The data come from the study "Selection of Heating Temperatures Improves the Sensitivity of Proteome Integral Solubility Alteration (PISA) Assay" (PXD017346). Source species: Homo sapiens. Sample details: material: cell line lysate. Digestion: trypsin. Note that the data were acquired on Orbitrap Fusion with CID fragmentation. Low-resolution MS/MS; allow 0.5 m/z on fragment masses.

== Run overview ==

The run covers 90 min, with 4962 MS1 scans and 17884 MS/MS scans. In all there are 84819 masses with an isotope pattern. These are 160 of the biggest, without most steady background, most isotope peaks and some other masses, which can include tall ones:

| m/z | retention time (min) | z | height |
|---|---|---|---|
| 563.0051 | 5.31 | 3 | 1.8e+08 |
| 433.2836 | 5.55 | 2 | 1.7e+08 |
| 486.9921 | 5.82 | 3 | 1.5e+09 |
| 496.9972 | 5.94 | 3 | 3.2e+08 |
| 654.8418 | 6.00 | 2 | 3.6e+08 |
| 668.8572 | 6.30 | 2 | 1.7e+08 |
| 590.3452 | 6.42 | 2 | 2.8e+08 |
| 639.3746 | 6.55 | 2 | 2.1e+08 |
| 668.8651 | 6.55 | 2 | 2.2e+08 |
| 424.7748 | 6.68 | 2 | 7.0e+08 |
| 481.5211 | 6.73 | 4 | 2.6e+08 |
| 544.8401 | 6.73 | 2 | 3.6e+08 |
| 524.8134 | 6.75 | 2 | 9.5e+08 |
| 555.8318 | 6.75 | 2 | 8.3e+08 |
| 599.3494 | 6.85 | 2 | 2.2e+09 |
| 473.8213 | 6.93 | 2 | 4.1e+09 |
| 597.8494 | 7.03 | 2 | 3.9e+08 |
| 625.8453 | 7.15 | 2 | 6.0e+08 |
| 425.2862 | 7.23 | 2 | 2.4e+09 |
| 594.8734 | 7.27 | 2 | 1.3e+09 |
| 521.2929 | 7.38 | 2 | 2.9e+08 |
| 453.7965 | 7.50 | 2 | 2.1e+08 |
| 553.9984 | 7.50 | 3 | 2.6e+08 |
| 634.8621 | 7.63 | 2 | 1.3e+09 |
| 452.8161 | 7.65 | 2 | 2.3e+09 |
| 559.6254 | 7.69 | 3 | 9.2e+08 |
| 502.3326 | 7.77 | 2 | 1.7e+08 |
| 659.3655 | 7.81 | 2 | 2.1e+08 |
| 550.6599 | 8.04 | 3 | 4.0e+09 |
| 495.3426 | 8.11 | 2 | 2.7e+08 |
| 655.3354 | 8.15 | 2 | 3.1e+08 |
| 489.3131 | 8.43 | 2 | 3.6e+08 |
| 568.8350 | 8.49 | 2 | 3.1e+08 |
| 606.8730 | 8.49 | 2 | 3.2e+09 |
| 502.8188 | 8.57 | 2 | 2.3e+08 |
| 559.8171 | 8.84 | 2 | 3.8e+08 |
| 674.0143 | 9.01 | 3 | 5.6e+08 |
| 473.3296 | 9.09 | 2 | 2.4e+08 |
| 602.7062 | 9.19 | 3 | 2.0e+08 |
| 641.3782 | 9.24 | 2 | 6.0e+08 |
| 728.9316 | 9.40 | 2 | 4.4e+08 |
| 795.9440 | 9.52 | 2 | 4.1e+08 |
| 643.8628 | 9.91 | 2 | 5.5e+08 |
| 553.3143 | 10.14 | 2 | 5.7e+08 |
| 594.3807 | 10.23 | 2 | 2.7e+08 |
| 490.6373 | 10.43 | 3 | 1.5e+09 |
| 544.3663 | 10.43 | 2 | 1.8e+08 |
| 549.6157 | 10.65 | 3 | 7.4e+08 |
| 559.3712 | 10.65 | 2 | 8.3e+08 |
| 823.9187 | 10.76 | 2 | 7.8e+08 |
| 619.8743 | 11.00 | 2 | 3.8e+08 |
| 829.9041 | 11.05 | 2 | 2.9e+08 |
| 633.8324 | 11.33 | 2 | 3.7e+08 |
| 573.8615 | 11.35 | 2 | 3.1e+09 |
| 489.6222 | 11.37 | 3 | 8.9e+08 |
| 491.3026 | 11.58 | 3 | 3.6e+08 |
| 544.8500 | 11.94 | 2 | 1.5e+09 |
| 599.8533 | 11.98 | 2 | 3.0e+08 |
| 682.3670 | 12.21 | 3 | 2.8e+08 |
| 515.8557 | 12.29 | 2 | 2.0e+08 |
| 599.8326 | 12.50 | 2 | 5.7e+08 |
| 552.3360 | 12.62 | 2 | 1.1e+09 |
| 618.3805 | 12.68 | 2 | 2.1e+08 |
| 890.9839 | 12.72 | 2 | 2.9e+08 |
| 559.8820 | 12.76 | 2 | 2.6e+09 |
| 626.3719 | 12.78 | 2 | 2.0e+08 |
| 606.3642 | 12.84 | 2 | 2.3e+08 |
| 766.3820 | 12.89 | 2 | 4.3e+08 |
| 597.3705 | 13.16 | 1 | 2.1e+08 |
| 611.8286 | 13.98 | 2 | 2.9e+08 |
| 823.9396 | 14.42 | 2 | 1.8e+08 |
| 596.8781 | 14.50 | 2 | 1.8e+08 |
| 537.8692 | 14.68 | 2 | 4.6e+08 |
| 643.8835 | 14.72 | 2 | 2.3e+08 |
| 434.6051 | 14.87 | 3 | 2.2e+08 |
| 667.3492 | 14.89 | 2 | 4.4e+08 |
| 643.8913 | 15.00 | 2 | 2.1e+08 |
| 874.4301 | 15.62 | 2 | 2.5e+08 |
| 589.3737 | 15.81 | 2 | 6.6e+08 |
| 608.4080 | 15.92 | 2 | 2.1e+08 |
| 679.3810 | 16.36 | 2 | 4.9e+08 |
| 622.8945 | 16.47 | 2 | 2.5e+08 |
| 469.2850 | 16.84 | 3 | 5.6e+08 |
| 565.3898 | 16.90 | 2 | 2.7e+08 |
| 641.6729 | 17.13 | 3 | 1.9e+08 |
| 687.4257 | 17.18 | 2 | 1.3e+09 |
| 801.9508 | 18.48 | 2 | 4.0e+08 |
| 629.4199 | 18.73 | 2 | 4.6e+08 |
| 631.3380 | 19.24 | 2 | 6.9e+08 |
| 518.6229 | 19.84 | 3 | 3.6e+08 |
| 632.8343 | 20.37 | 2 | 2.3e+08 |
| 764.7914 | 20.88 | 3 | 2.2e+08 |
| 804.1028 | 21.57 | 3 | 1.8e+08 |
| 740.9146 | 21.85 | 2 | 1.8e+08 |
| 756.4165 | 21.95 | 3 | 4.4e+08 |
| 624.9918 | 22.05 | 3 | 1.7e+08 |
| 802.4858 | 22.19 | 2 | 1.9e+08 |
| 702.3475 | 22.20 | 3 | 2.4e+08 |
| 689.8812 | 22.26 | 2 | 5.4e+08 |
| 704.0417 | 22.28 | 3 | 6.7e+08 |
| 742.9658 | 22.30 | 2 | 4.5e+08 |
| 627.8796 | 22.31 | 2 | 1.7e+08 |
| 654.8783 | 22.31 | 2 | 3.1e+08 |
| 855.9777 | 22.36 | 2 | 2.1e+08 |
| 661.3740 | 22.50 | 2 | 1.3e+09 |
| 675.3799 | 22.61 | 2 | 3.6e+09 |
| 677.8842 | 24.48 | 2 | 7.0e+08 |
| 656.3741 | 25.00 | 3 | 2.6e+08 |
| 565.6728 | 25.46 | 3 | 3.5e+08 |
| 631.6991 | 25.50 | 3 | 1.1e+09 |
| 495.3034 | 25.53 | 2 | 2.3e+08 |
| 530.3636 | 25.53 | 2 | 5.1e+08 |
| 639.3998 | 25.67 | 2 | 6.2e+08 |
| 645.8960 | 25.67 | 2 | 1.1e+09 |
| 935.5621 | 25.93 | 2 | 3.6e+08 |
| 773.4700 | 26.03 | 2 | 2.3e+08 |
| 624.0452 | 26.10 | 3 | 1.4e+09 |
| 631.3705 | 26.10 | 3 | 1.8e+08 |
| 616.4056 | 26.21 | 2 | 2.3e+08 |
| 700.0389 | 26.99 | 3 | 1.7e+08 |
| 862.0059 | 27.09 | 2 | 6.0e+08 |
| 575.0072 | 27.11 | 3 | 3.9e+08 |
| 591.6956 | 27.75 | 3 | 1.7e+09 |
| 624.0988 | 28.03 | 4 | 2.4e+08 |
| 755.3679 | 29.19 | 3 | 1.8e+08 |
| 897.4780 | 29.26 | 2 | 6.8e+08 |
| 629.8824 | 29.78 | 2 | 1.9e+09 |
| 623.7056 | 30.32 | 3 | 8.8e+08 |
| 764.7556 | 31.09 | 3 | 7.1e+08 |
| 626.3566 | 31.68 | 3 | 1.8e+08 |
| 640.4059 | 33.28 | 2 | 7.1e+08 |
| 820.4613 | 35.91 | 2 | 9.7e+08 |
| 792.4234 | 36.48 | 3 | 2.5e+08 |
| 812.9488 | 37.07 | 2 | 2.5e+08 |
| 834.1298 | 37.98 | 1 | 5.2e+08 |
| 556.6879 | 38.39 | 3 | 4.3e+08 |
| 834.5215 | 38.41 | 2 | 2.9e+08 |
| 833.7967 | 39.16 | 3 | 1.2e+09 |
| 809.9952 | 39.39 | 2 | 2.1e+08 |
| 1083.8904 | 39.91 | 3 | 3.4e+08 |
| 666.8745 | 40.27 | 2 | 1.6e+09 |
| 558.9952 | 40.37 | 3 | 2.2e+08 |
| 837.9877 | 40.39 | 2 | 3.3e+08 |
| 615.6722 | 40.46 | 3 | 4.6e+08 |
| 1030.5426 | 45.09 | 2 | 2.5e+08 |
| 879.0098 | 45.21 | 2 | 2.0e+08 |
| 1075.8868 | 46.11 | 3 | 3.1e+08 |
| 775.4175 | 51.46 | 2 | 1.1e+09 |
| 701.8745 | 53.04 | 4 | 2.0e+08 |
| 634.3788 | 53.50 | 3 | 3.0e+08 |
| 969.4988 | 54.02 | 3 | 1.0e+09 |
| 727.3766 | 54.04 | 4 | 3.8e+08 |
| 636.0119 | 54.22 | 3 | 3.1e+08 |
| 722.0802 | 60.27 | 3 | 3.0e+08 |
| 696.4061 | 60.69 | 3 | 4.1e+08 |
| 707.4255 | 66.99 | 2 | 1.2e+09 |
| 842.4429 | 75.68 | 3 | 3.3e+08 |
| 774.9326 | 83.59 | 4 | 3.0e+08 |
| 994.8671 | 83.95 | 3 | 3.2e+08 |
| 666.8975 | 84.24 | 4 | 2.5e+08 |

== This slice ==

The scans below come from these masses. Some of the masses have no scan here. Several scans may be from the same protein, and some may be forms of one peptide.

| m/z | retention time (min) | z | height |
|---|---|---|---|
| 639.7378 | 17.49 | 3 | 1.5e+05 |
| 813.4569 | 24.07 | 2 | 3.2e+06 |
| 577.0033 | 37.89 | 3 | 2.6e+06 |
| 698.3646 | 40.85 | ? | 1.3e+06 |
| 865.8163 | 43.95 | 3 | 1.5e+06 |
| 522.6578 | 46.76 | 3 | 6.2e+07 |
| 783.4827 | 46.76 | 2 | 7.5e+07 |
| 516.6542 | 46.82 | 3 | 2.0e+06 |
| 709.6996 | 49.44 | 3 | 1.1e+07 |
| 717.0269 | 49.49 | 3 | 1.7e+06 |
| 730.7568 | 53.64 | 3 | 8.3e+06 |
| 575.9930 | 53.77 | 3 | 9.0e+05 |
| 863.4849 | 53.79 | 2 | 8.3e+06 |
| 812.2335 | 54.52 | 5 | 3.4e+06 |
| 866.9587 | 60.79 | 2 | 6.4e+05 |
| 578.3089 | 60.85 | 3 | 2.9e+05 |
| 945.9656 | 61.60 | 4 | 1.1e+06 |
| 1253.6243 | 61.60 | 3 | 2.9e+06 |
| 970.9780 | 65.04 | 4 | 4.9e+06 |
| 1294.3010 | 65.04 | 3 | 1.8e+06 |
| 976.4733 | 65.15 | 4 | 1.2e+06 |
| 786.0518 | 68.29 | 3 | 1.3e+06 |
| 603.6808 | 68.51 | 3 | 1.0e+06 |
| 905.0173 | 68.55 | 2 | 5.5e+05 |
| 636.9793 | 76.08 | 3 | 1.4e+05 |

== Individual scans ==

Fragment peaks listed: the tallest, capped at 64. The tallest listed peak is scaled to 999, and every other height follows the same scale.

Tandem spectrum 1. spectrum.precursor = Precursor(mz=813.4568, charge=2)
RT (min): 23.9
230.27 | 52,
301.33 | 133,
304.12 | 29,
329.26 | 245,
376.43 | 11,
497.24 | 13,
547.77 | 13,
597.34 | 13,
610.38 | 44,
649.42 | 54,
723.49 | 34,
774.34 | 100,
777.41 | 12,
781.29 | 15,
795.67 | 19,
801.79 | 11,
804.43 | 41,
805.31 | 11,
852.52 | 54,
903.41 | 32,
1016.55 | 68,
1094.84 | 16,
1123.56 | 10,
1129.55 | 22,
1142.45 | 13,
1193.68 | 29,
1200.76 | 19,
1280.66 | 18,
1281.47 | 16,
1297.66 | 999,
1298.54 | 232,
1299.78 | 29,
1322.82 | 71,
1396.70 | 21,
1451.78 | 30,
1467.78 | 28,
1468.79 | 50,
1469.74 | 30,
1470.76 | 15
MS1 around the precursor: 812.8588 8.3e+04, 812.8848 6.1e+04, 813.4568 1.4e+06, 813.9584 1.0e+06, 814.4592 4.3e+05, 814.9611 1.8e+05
Ions assigned:
y11+ 1297.66
b1+ 329.26
y11+ iso1 1298.54
a1+ 301.33
y6+ 774.34
b10+ 1322.82
y8+ 1016.55
y11++ 649.42
b6+ 852.52
b4+ 610.38
parent-H2O++ 804.43
b5+ 723.49
y7+ 903.41
b11+ 1451.78
y2+ 304.12
b9+ 1193.68
y9+ 1129.55
Putative IDs:
  (+229.16)-VPALLENQVEER, probability 99%

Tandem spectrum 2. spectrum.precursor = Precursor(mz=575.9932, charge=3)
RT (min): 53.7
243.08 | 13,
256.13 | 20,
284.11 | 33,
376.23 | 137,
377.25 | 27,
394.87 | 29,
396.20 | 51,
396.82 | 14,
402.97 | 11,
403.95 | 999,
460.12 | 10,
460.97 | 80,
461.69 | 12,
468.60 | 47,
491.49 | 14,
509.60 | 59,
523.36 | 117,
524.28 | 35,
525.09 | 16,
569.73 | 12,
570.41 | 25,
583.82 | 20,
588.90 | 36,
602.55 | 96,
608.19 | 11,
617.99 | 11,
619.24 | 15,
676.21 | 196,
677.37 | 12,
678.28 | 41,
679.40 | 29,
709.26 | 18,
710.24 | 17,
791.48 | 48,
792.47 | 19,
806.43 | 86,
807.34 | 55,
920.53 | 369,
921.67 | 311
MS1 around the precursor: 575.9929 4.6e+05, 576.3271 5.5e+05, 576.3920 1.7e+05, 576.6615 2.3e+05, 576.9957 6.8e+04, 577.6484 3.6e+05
Ions assigned:
y4++ 403.95
b6+ 920.53
b9++ 676.21
y1+ 376.23
y2+ 523.36
b8++ 602.55
y4+ 806.43
b6++ 460.97
y4+ iso1 807.34
b5++ 396.20
b5+ 791.48
y5++ 468.60
b4+ 678.28
y2+ iso1 524.28
y1+ iso1 377.25
b5+ iso1 792.47
Putative IDs:
  (+229.16)-AETFLEPWFK(+229.16), probability 99%

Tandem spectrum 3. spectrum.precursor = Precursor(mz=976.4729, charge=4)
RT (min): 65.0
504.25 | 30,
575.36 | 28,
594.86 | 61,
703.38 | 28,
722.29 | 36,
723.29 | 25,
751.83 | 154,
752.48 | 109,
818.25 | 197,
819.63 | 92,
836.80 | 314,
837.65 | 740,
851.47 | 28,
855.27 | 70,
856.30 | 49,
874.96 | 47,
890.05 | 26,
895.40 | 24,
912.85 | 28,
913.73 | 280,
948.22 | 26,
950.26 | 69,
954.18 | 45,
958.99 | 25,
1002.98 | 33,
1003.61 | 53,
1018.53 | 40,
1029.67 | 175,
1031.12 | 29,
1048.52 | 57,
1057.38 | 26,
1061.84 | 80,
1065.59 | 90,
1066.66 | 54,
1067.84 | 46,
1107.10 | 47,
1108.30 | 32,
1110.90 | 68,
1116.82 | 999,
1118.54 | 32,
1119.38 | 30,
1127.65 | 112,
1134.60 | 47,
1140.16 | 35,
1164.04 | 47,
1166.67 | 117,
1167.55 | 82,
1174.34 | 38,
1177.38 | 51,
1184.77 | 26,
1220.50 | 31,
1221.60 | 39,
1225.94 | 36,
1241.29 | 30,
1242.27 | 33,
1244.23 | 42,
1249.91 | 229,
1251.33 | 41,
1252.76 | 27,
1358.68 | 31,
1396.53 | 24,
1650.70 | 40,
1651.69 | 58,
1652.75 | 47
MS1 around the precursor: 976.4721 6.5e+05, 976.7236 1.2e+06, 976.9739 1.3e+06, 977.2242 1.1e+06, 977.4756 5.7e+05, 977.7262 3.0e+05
Ions assigned: nothing assigned
Putative IDs: unknown

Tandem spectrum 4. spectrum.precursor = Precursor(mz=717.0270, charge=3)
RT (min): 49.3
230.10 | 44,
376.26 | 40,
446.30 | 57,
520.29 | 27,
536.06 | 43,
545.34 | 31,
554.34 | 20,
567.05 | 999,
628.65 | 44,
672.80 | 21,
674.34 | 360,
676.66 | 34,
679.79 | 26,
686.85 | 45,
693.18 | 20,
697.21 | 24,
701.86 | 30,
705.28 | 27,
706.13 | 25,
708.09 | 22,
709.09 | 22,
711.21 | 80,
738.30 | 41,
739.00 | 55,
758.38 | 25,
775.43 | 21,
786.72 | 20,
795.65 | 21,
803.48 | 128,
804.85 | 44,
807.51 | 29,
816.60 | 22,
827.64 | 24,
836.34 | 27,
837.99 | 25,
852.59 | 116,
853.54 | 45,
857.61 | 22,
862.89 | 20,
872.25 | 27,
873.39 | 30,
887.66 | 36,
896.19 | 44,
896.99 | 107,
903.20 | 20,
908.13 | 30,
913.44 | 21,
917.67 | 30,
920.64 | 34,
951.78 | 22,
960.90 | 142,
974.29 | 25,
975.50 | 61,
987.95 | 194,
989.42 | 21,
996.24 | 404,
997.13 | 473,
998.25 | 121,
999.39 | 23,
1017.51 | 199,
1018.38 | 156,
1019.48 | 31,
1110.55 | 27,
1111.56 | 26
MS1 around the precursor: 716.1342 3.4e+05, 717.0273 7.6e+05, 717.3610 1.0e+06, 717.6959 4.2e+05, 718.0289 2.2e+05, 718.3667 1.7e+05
Ions assigned: nothing assigned
Putative IDs: unknown

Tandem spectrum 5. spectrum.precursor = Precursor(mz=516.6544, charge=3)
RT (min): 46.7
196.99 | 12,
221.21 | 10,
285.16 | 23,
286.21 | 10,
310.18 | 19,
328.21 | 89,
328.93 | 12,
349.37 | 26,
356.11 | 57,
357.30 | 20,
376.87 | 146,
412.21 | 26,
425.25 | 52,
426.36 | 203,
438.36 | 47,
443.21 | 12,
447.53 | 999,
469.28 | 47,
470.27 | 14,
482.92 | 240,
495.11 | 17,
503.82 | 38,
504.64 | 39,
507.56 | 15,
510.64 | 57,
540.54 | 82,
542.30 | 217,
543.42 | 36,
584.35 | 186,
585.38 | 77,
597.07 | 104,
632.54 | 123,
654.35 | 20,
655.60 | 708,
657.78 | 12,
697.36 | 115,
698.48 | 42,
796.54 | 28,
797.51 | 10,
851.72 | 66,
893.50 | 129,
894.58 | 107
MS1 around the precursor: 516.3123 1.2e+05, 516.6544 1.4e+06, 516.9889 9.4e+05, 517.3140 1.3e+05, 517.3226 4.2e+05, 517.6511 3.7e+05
Ions assigned: nothing assigned
Putative IDs: none found

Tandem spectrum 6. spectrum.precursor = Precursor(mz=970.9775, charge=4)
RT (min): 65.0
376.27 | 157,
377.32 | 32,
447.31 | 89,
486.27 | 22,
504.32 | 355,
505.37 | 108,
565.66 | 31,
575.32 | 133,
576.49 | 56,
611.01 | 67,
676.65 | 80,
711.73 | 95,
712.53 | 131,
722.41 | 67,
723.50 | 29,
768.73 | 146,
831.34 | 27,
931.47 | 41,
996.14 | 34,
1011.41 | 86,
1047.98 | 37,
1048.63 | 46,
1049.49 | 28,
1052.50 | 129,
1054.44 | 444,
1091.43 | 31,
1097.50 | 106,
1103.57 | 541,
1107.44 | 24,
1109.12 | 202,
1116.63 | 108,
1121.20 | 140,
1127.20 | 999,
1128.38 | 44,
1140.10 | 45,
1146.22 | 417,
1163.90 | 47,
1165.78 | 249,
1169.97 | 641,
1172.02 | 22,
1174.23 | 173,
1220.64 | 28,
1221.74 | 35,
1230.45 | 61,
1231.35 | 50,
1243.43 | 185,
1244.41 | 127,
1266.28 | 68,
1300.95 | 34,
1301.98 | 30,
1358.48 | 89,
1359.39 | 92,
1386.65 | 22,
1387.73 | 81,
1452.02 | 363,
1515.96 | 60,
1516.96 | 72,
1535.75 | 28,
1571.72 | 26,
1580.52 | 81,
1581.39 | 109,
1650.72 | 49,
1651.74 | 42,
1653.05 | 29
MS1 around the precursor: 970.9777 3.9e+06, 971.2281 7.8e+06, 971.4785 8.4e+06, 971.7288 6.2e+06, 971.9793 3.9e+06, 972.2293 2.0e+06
Ions assigned:
y27+++ 1103.57
y26-H2O+++ 1054.44
y3+ 504.32
b20++ 1243.43
y1+ 376.27
y4+ 575.32
y3+ iso1 505.37
b22++ 1358.48
y2+ 447.31
b26++ 1580.52
y5+ 722.41
y20++ 1230.45
b25++ 1515.96
y4+ iso1 576.49
b13+ 1650.72
b13+ iso1 1651.74
b7+ 931.47
b21++ 1300.95
y1+ iso1 377.32
y5+ iso1 723.50
b9+ 1220.64
y3-H2O+ 486.27
Putative IDs:
  (+229.16)-GEASEDLC(+57.02)EMALDPELLLLRDDGEEEFAGAK(+229.16), probability 99%

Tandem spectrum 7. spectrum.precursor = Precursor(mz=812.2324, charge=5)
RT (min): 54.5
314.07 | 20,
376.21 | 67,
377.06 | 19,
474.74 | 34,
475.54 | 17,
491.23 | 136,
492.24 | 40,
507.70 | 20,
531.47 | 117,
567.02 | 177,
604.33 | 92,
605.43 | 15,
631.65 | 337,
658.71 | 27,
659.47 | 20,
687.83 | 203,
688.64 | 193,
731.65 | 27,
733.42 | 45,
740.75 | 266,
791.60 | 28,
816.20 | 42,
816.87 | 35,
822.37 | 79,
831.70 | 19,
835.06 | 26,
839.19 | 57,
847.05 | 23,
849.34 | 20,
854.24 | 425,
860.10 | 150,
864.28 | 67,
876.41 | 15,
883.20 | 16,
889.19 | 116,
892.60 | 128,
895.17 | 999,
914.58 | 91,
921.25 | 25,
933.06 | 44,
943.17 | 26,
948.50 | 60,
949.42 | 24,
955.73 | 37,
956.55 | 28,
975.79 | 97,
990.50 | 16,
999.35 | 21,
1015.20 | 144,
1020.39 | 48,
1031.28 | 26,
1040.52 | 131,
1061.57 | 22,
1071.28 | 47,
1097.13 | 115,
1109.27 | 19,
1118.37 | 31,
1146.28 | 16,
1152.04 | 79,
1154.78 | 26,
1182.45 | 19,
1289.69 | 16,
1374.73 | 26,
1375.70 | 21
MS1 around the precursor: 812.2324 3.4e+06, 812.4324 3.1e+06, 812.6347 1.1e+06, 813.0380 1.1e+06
Ions assigned:
y23+++ 895.17
b10++ 631.65
y11++ 740.75
b11++ 687.83
b9++ 567.02
y2+ 491.23
b8++ 531.47
y25+++ 975.79
y3+ 604.33
y18++ 1152.04
y1+ 376.21
b7+ 948.50
y4+ 733.42
y2+ iso1 492.24
b17++ 955.73
b20++ 1118.37
b11+ 1374.73
b7+ iso1 949.42
b8+ 1061.57
b11+ iso1 1375.70
y26+++ 999.35
b6+ 849.34
y1+ iso1 377.06
y3+ iso1 605.43
Putative IDs:
  (+229.16)-NMDTSAVLAEIPAGPGREPVQTLYSQSPALELDK(+229.16) selected as M+1, probability 75%
  (+229.16)-NMDTSAVLAEIPAGPGREPVQ(+0.98)TLYSQSPALELDK(+229.16), probability 20%
The extra dalton could be deamidation or an isotope peak.

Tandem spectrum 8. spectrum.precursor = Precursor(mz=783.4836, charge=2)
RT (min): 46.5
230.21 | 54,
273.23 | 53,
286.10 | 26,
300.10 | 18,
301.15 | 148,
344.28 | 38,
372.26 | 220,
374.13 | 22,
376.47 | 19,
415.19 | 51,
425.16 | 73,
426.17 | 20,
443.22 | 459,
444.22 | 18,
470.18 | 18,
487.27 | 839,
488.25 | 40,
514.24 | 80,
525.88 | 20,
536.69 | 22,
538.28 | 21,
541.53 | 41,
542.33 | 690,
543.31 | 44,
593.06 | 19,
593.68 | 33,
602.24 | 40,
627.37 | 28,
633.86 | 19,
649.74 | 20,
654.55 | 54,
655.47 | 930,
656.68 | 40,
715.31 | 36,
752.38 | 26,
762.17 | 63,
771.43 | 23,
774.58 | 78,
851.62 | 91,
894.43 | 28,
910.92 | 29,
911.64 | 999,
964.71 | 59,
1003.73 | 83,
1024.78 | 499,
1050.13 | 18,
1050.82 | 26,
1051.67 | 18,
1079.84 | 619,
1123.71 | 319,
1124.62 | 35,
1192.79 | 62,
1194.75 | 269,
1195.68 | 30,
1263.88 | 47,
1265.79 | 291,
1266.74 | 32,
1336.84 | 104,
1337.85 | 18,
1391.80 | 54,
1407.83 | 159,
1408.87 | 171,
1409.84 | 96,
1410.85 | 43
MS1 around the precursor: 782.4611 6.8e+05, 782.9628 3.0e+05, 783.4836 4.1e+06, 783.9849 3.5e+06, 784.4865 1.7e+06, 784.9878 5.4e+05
Ions assigned:
y8+ 911.64
b5+ 655.47
y4+ 487.27
b4+ 542.33
b9+ 1079.84
y9+ 1024.78
b3+ 443.22
y10+ 1123.71
y12+ 1265.79
y11+ 1194.75
b2+ 372.26
b1+ 301.15
b7+ 851.62
parent-H2O++ 774.58
b3-H2O+ 425.16
b10+ 1192.79
b8+ 964.71
b12+ 1391.80
a1+ 273.23
b11+ 1263.88
b4+ iso1 543.31
y4+ iso1 488.25
y5+ 602.24
a2+ 344.28
y6+ 715.31
y10+ iso1 1124.62
y12+ iso1 1266.74
y11+ iso1 1195.68
a5+ 627.37
y2-NH3+ 286.10
b6+ 752.38
y3+ 374.13
b3-H2O+ iso1 426.17
b3+ iso1 444.22
Putative IDs:
  (+229.16)-AAAVLPVLDLAQR, probability 99%

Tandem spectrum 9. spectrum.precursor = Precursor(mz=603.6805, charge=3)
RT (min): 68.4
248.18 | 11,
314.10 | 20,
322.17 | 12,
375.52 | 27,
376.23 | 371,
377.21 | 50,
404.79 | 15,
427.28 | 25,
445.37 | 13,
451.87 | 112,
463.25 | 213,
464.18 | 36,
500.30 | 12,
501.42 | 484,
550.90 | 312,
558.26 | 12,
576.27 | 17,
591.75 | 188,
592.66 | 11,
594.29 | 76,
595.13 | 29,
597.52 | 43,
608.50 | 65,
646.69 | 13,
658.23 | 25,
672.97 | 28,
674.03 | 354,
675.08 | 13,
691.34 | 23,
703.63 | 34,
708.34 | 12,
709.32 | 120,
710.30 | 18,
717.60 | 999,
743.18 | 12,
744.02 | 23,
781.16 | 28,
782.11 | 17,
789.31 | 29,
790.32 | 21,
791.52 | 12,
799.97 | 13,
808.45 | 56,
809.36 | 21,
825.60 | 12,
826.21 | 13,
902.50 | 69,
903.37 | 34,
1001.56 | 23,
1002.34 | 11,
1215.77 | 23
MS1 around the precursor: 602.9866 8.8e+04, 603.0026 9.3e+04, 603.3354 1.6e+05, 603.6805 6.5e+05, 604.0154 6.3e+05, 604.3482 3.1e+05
Ions assigned:
b11++ 717.60
b7++ 501.42
y1+ 376.23
b10++ 674.03
b8++ 550.90
y2+ 463.25
y4+ 709.32
b6++ 451.87
y3+ 594.29
b6+ 902.50
b9++ 608.50
y5+ 808.45
y1+ iso1 377.21
y2+ iso1 464.18
b6+ iso1 903.37
y3+ iso1 595.13
b5+ 789.31
b4+ 658.23
b7+ 1001.56
y4-H2O+ 691.34
b9+ 1215.77
y5+ iso1 809.36
y4+ iso1 710.30
Putative IDs:
  (+229.16)-DTLVMLVVDMSK(+229.16), probability 99%

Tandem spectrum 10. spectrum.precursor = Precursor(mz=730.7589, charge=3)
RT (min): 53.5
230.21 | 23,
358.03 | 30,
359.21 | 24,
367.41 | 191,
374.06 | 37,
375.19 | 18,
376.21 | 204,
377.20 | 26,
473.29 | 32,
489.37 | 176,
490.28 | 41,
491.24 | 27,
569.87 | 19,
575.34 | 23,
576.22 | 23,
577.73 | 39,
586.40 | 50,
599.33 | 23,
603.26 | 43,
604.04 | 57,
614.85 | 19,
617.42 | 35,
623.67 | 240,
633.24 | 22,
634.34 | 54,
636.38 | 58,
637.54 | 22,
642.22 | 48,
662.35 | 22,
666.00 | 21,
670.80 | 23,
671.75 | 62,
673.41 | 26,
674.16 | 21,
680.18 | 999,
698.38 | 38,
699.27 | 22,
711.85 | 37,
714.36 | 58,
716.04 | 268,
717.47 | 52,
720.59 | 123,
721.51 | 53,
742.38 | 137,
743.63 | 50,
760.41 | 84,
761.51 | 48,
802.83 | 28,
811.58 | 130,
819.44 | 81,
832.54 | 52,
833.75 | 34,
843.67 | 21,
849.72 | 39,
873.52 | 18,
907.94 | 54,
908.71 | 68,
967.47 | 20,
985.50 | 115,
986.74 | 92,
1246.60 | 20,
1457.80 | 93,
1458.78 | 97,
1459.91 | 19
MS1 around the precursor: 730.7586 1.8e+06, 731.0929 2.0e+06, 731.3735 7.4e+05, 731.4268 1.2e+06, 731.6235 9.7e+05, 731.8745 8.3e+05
Ions assigned:
b10++ 680.18
y10++ 716.04
b9++ 623.67
y1+ 376.21
y4++ 367.41
y2+ 489.37
b5-H2O+ 742.38
b11-H2O++ 720.59
b7+ 985.50
b11+ iso1 1458.78
b11+ 1457.80
b5+ 760.41
y3+ 636.38
y5+ 832.54
b3+ 586.40
b5+ iso1 761.51
y2+ iso1 490.28
y6++ 473.29
b4+ 673.41
y1+ iso1 377.20
b10-H2O++ 670.80
y3+ iso1 637.54
b7-H2O+ 967.47
Putative IDs:
  (+229.16)-ELNSSPQPYLVPFLK(+229.16), probability 99%

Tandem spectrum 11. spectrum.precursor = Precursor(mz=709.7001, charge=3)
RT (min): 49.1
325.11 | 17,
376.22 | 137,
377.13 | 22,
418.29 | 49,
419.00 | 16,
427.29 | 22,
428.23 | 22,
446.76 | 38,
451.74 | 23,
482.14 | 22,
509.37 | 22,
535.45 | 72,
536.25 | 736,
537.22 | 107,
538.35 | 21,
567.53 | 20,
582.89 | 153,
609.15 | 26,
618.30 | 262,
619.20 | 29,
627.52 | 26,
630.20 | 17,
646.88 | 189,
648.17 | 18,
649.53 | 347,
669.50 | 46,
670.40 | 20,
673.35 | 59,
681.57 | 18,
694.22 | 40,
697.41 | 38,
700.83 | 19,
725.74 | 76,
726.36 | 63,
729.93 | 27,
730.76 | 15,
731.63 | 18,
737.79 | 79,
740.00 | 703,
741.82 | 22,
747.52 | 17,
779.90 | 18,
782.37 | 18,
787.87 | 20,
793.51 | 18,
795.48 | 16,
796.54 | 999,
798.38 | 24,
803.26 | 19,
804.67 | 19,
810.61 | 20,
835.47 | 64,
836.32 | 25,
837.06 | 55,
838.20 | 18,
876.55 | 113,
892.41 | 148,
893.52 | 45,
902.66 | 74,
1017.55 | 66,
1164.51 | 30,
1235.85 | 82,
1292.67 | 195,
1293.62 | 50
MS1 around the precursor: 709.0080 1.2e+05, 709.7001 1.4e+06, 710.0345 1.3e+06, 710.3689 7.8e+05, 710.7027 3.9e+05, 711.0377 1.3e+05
Ions assigned:
b12++ 796.54
y2+ 536.25
b11++ 740.00
y3+ 649.53
b9++ 618.30
b10+ 1292.67
b10++ 646.88
b8++ 582.89
y5+ 892.41
y1+ 376.22
b13++ 876.55
y2+ iso1 537.22
b9+ 1235.85
b6+ 902.66
b7+ 1017.55
y4+ 835.47
b10+ iso1 1293.62
y5+ iso1 893.52
y5++ 446.76
b8+ 1164.51
y4+ iso1 836.32
y1+ iso1 377.13
b7++ 509.37
Putative IDs:
  (+229.16)-SEVEEVDFAGWLC(+57.02)K(+229.16), probability 99%

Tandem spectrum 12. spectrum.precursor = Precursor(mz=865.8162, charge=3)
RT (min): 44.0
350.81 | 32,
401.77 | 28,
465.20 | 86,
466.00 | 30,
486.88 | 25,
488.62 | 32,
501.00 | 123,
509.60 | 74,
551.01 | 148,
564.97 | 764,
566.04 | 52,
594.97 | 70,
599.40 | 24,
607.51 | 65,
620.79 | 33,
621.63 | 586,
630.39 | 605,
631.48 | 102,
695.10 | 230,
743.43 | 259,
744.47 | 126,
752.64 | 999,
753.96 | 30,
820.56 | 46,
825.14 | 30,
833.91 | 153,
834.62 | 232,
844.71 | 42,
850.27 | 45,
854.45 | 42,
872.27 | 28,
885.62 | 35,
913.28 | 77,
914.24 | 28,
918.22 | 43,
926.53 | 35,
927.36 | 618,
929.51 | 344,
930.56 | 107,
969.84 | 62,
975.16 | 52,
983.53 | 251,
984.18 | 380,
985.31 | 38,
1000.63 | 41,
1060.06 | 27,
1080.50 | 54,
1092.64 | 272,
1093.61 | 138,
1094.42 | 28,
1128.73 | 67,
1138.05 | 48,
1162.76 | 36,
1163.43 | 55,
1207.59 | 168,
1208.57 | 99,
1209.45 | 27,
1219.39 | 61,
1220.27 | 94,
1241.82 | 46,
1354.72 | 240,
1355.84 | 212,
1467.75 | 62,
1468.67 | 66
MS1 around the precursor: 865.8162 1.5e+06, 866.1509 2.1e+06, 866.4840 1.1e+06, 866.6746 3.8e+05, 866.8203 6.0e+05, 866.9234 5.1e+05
Ions assigned:
b9++ 752.64
b6++ 564.97
b12++ 927.36
y5+ 630.39
b7++ 621.63
y8+ 929.51
y9+ 1092.64
y6+ 743.43
b13++ 983.53
y11+ 1354.72
b8++ 695.10
y11+ iso1 1355.84
y10+ 1207.59
y14++ or b10++ 833.91
y9+ iso1 1093.61
y6+ iso1 744.47
b5++ 501.00
y8+ iso1 930.56
y5+ iso1 631.48
y10+ iso1 1208.57
y8++ or b4++ 465.20
b6+ 1128.73
y12+ iso1 1468.67
y12+ 1467.75
b7+ 1241.82
y7-H2O+ 854.45
b5+ 1000.63
b16++ 1162.76
b2++ 350.81
Putative IDs:
  (+229.16)-K(+229.16)LTQAQIFDYGEIPNFPR, probability 99%

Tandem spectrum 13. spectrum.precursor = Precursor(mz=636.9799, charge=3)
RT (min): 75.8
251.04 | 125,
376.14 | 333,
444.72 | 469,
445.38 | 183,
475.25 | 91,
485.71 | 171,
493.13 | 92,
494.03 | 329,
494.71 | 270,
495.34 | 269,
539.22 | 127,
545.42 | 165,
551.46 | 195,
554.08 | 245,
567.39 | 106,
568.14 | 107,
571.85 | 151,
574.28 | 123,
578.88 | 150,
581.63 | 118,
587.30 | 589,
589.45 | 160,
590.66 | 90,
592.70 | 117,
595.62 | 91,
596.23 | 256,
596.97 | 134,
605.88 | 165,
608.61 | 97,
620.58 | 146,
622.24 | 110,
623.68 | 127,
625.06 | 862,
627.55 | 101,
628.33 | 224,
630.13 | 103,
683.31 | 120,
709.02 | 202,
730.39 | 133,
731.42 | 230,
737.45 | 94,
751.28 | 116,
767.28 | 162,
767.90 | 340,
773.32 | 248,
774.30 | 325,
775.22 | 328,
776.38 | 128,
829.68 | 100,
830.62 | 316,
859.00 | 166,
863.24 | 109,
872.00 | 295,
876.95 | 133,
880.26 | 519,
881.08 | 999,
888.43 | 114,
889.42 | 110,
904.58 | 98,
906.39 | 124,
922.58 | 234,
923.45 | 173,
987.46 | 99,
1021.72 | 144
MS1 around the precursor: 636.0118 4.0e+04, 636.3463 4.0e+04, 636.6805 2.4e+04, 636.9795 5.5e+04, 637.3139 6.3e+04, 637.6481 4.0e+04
Ions assigned:
b14++ 880.26
b6++ 444.72
b7++ 494.03
b5+ 775.22
b12++ 773.32
y8+ 922.58
b11++ 709.02
b8++ 551.46
y8+ iso1 923.45
b3+ 545.42
b5+ iso1 776.38
y2+ 251.04
b6+ 888.43
b7+ 987.46
y6+ 737.45
y4+ 493.13
y4-H2O+ 475.25
Putative IDs:
  (+229.16)-NNSN(+0.98)DIVNAIMELTM, probability 45%
  (+229.16)-N(+0.98)NSNDIVNAIMELTM, probability 25%
  (+229.16)-NN(+0.98)SNDIVNAIMELTM, probability 20%
Same sequence; the site is what is uncertain.

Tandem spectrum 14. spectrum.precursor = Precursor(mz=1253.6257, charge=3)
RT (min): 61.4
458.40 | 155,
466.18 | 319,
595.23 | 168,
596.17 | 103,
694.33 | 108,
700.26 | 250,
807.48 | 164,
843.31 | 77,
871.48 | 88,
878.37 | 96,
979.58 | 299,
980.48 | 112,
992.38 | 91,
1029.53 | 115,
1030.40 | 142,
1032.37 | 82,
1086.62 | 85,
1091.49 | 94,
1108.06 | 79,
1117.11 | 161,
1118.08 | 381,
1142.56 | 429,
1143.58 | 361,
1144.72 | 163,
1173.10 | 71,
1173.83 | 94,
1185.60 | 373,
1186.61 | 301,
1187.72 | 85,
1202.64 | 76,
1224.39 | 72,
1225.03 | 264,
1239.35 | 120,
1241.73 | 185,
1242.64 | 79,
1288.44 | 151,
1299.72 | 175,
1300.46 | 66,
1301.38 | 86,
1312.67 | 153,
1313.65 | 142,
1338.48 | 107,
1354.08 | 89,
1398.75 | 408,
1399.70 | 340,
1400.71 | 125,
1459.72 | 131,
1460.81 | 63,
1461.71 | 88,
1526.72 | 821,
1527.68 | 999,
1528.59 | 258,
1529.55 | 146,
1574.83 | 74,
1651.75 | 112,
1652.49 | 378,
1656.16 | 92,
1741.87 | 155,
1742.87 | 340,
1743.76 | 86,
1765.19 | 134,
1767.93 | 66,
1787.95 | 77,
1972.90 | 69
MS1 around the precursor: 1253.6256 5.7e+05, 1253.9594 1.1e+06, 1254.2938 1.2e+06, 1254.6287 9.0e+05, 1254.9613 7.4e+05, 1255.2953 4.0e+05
Ions assigned:
b11+ 1526.72
y10+ 1142.56
b10+ 1398.75
b8+ 1185.60
y10+ iso1 1143.58
b10+ iso1 1399.70
y4+ 466.18
b8+ iso1 1186.61
y9+ 979.58
y11+ 1241.73
b9+ 1299.72
y5+ 595.23
y7+ 807.48
y21++ 1117.11
b2+ 458.40
y16+ 1741.87
y12+ 1312.67
y12+ iso1 1313.65
y13+ 1459.72
b6+ 1029.53
y30++ 1651.75
y9+ iso1 980.48
y6+ 694.33
y8+ 878.37
y16++ 871.48
b7+ 1086.62
y21-H2O++ 1108.06
y11+ iso1 1242.64
b5+ 843.31
b20++ 1224.39
y19+ 1972.90
y13+ iso1 1460.81
Putative IDs:
  (+229.16)-LDPQC(+57.02)WGVNVQPYSGSPANFAVYTALVEPHGR, probability 99%

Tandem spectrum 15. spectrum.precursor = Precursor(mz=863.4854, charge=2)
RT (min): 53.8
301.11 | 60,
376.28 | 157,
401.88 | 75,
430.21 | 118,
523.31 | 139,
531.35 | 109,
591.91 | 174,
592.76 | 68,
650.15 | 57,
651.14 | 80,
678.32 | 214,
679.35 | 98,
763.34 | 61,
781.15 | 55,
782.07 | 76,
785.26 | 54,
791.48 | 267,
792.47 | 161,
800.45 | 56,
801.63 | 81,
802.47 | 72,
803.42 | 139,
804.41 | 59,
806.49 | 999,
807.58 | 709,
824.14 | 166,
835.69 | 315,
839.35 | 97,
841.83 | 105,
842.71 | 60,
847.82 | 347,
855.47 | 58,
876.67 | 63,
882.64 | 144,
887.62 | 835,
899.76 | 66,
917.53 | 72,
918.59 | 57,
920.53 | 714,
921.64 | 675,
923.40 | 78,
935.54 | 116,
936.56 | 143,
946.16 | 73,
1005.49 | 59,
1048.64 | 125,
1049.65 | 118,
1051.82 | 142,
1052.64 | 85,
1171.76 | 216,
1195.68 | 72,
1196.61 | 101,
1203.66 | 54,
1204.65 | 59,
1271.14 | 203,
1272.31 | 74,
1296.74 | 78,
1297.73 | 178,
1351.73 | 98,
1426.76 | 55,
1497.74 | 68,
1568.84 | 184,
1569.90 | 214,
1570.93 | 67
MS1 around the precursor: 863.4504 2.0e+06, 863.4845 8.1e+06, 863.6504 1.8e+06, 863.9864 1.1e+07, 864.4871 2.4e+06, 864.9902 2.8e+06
The same neutral mass as scan 2, in a different charge state and at about the same time. Recurring here: that scan's b4+, b5+, b6+, y1+, y2+ and y4+.
Ions assigned:
y4+ 806.49
b6+ 920.53
b5+ 791.48
b4+ 678.32
b5+ iso1 792.47
y1+ 376.28
y2+ 523.31
y6+ 1048.64
b2+ 430.21
y5+ 935.54
b3+ 531.35
b4+ iso1 679.35
y8+ 1296.74
y5-H2O+ 917.53
y7+ 1195.68
b1+ 301.11
b8+ 1203.66
Putative IDs:
  (+229.16)-AETFLEPWFK(+229.16), probability 99%

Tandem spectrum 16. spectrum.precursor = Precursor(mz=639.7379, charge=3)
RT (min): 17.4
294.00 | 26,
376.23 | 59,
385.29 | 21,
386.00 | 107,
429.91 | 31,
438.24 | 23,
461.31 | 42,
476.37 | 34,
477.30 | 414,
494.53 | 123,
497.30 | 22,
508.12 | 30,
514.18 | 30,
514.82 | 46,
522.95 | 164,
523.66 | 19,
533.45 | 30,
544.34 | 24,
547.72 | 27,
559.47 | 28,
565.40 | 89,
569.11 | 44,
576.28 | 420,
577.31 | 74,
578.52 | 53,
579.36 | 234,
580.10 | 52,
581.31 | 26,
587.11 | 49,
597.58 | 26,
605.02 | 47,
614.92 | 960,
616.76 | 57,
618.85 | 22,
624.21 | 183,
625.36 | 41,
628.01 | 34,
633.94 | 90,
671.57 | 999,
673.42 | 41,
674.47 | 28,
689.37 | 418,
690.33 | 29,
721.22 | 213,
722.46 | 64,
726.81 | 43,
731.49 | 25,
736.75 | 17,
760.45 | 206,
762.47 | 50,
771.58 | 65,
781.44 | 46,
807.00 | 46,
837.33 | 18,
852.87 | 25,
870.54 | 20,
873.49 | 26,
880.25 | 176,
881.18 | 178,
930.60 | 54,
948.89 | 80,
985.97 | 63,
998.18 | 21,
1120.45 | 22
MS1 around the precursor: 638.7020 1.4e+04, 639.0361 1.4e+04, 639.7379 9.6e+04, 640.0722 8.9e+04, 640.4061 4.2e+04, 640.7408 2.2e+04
Ions assigned:
b9++ 671.57
b8++ 614.92
y3+ 576.28
y4+ 689.37
y2+ 477.30
b7++ 579.36
b10++ 721.22
y5+ 760.45
b6++ 522.95
b5++ 494.53
parent-H2O+++ 633.94
y3+ iso1 577.31
y1+ 376.23
y7+ 930.60
y4+ iso1 690.33
y6+ 873.49
Putative IDs:
  (+229.16)-K(+229.16)PSSEGLAIVTK(+229.16), probability 99%

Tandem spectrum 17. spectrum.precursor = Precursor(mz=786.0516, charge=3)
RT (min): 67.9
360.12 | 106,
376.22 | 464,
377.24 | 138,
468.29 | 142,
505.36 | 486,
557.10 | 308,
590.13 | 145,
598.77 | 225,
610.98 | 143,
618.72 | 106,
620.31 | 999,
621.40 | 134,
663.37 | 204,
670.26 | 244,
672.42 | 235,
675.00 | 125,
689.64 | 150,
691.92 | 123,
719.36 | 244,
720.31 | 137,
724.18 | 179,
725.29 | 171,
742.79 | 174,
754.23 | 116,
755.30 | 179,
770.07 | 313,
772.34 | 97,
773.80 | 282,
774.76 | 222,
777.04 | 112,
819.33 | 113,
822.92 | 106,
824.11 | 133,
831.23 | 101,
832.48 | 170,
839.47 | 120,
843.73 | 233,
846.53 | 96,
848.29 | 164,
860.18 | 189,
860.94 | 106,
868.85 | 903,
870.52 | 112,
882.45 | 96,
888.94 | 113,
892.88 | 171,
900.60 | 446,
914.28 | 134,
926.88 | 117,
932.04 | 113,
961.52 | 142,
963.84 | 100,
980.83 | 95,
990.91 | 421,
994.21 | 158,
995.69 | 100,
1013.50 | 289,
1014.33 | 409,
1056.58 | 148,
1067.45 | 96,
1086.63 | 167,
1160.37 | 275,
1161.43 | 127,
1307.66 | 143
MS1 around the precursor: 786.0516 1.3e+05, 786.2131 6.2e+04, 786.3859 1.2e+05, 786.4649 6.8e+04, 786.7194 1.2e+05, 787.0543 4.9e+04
Ions assigned:
y3+ 620.31
b16++ 868.85
y2+ 505.36
y1+ 376.22
y13++ 900.60
b18++ 990.91
y15++ 1014.33
b6+ 557.10
b10+ 1013.50
b11+ 1160.37
b7+ 670.26
y4+ 719.36
y9++ 672.42
y12++ 843.73
y8++ 598.77
y17++ 1086.63
y5+ 848.29
b12+ 1307.66
y6++ 468.29
y1+ iso1 377.24
y4+ iso1 720.31
y3+ iso1 621.40
b9+ 914.28
b11+ iso1 1161.43
b15++ 819.33
Putative IDs:
  (+42.01)-AAGSDLLDEVFFNSEVDEK(+229.16), probability 99%

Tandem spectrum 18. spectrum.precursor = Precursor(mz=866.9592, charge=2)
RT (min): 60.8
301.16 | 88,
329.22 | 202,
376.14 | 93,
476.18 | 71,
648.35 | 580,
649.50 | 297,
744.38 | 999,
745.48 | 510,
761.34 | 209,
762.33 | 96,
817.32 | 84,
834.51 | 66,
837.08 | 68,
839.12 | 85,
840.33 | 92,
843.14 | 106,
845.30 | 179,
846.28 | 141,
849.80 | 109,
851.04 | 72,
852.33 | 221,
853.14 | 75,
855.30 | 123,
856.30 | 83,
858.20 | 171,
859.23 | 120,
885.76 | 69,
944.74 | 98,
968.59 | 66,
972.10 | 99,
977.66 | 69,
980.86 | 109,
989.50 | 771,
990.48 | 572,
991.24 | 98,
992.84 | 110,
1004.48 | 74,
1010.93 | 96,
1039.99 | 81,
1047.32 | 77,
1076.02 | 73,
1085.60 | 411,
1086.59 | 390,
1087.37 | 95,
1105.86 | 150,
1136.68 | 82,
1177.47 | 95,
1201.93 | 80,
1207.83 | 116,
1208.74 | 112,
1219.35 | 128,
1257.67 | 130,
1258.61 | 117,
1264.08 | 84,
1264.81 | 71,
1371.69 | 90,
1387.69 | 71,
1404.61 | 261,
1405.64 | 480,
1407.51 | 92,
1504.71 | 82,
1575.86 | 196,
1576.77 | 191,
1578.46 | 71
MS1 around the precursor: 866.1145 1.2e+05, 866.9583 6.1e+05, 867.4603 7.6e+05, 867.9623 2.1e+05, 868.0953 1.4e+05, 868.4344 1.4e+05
Ions assigned:
y6+ 744.38
b7+ 989.50
b4+ 648.35
b7+ iso1 990.48
y6+ iso1 745.48
y9+ 1085.60
b4+ iso1 649.50
y12+ 1404.61
b5+ 761.34
b1+ 329.22
parent-H2O++ 858.20
y11+ 1257.67
y11+ iso1 1258.61
b5+ iso1 762.33
a1+ 301.16
b8+ 1136.68
y12-NH3+ 1387.69
b2+ 476.18
Putative IDs:
  (+229.16)-VFGDILDFAYTSR, probability 99%

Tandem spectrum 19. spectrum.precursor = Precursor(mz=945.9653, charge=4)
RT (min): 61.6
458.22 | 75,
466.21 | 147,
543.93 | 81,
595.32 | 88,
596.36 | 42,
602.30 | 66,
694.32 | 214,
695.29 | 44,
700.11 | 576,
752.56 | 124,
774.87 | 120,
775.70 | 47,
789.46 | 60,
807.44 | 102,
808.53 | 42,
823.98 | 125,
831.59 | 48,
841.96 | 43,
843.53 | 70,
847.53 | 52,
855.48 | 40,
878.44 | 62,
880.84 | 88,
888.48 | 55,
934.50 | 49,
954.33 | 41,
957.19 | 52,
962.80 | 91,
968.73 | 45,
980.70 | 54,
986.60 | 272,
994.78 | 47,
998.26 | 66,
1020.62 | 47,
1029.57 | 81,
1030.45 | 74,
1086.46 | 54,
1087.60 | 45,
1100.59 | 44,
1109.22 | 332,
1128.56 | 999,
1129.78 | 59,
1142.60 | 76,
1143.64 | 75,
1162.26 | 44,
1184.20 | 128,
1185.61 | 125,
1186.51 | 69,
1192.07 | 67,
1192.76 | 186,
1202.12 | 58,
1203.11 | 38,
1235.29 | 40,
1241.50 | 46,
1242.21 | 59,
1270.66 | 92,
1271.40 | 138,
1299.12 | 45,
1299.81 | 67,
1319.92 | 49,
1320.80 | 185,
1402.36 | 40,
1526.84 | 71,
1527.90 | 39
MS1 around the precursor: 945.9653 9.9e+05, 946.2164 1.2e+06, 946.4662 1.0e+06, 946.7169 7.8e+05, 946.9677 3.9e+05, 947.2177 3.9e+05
Ions assigned: nothing assigned
Putative IDs: unidentified

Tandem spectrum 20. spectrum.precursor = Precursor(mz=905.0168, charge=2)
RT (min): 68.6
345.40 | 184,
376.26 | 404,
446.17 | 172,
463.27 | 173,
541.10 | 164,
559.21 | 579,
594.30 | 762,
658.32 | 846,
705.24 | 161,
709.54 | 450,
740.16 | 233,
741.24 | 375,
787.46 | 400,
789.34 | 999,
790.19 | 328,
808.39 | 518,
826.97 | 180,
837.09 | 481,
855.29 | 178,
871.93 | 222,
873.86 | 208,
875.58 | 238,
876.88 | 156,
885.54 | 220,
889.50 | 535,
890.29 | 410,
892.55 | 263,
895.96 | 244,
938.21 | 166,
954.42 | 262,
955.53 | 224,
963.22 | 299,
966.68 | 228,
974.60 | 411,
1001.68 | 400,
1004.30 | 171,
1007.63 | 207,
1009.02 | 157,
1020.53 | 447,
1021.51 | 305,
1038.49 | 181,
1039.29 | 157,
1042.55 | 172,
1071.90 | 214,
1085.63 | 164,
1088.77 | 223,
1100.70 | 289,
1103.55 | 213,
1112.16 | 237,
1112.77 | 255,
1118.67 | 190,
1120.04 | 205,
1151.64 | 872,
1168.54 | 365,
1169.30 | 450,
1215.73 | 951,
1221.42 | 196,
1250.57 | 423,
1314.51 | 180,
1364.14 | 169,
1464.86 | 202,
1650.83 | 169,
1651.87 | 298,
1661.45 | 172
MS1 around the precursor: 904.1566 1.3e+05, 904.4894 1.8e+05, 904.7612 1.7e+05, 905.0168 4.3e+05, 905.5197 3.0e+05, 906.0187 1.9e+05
Same neutral mass as scan 9, in a different charge state and at about the same time. Recurring here: that scan's b5+, b7+, b9+, y1+, y2+, y3+, y4+ and y5+.
Ions assigned:
b5+ 789.34
b9+ 1215.73
y8+ 1151.64
b4+ 658.32
y3+ 594.30
b3+ 559.21
y5+ 808.39
y4+ 709.54
y7+ 1020.53
y9+ 1250.57
y1+ 376.26
b7+ 1001.68
b5+ iso1 790.19
y7+ iso1 1021.51
b8+ 1100.70
parent-H2O++ 895.96
y11+ 1464.86
y2+ 463.27
b2+ 446.17
b3-H2O+ 541.10
Putative IDs:
  (+229.16)-DTLVMLVVDMSK(+229.16), probability 99%

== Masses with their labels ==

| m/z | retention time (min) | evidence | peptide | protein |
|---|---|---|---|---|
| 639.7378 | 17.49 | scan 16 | (+229.16)-K(+229.16)PSSEGLAIVTK(+229.16) | RO60 |
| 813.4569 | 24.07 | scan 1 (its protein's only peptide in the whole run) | (+229.16)-VPALLENQVEER | RIOK1 (rests on one peptide) |
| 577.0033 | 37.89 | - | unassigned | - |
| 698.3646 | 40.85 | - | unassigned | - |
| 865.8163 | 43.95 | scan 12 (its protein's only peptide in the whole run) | (+229.16)-K(+229.16)LTQAQIFDYGEIPNFPR | PNP (rests on one peptide) |
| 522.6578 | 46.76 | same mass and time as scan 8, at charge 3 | (+229.16)-AAAVLPVLDLAQR | NDUFV2 |
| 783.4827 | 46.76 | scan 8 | (+229.16)-AAAVLPVLDLAQR | NDUFV2 |
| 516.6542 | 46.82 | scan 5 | unassigned | - |
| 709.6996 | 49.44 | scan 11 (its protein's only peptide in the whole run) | (+229.16)-SEVEEVDFAGWLC(+57.02)K(+229.16) | MAP2K2 (rests on one peptide) |
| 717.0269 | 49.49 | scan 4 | unassigned | - |
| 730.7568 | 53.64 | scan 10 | (+229.16)-ELNSSPQPYLVPFLK(+229.16) | TAF4 |
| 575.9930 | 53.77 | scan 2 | (+229.16)-AETFLEPWFK(+229.16) | THUMPD1 |
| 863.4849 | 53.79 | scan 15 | (+229.16)-AETFLEPWFK(+229.16) | THUMPD1 |
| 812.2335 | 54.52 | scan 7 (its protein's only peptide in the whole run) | (+229.16)-NMDTSAVLAEIPAGPGREPVQTLYSQSPALELDK(+229.16) selected as M+1 (uncertain) | NRBP1 (rests on one peptide) |
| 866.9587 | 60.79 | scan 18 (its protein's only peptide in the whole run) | (+229.16)-VFGDILDFAYTSR | PATZ1 (rests on one peptide) |
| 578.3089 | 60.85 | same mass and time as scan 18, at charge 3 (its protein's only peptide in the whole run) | (+229.16)-VFGDILDFAYTSR | PATZ1 (rests on one peptide) |
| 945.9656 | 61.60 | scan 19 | unassigned | - |
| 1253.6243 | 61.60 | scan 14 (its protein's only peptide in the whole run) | (+229.16)-LDPQC(+57.02)WGVNVQPYSGSPANFAVYTALVEPHGR | SHMT1 (rests on one peptide) |
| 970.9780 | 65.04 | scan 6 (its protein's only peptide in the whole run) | (+229.16)-GEASEDLC(+57.02)EMALDPELLLLRDDGEEEFAGAK(+229.16) | CCAR2 (rests on one peptide) |
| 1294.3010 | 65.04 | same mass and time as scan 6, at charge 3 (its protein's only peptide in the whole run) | (+229.16)-GEASEDLC(+57.02)EMALDPELLLLRDDGEEEFAGAK(+229.16) | CCAR2 (rests on one peptide) |
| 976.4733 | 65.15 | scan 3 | unassigned | - |
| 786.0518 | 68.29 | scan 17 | (+42.01)-AAGSDLLDEVFFNSEVDEK(+229.16) | TAF4 |
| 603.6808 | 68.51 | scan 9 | (+229.16)-DTLVMLVVDMSK(+229.16) | DYNC1LI1 |
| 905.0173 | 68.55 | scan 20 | (+229.16)-DTLVMLVVDMSK(+229.16) | DYNC1LI1 |
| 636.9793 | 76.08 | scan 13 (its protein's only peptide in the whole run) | (+229.16)-NNSN(+0.98)DIVNAIMELTM (site uncertain) | NACA (rests on one peptide) |

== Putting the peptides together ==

- Scans 10 and 17: 2 peptides of Transcription initiation factor TFIID subunit 4 (TAF4, O00268). These scans cover residues 2-20 and 644-658 of its 1085 residues.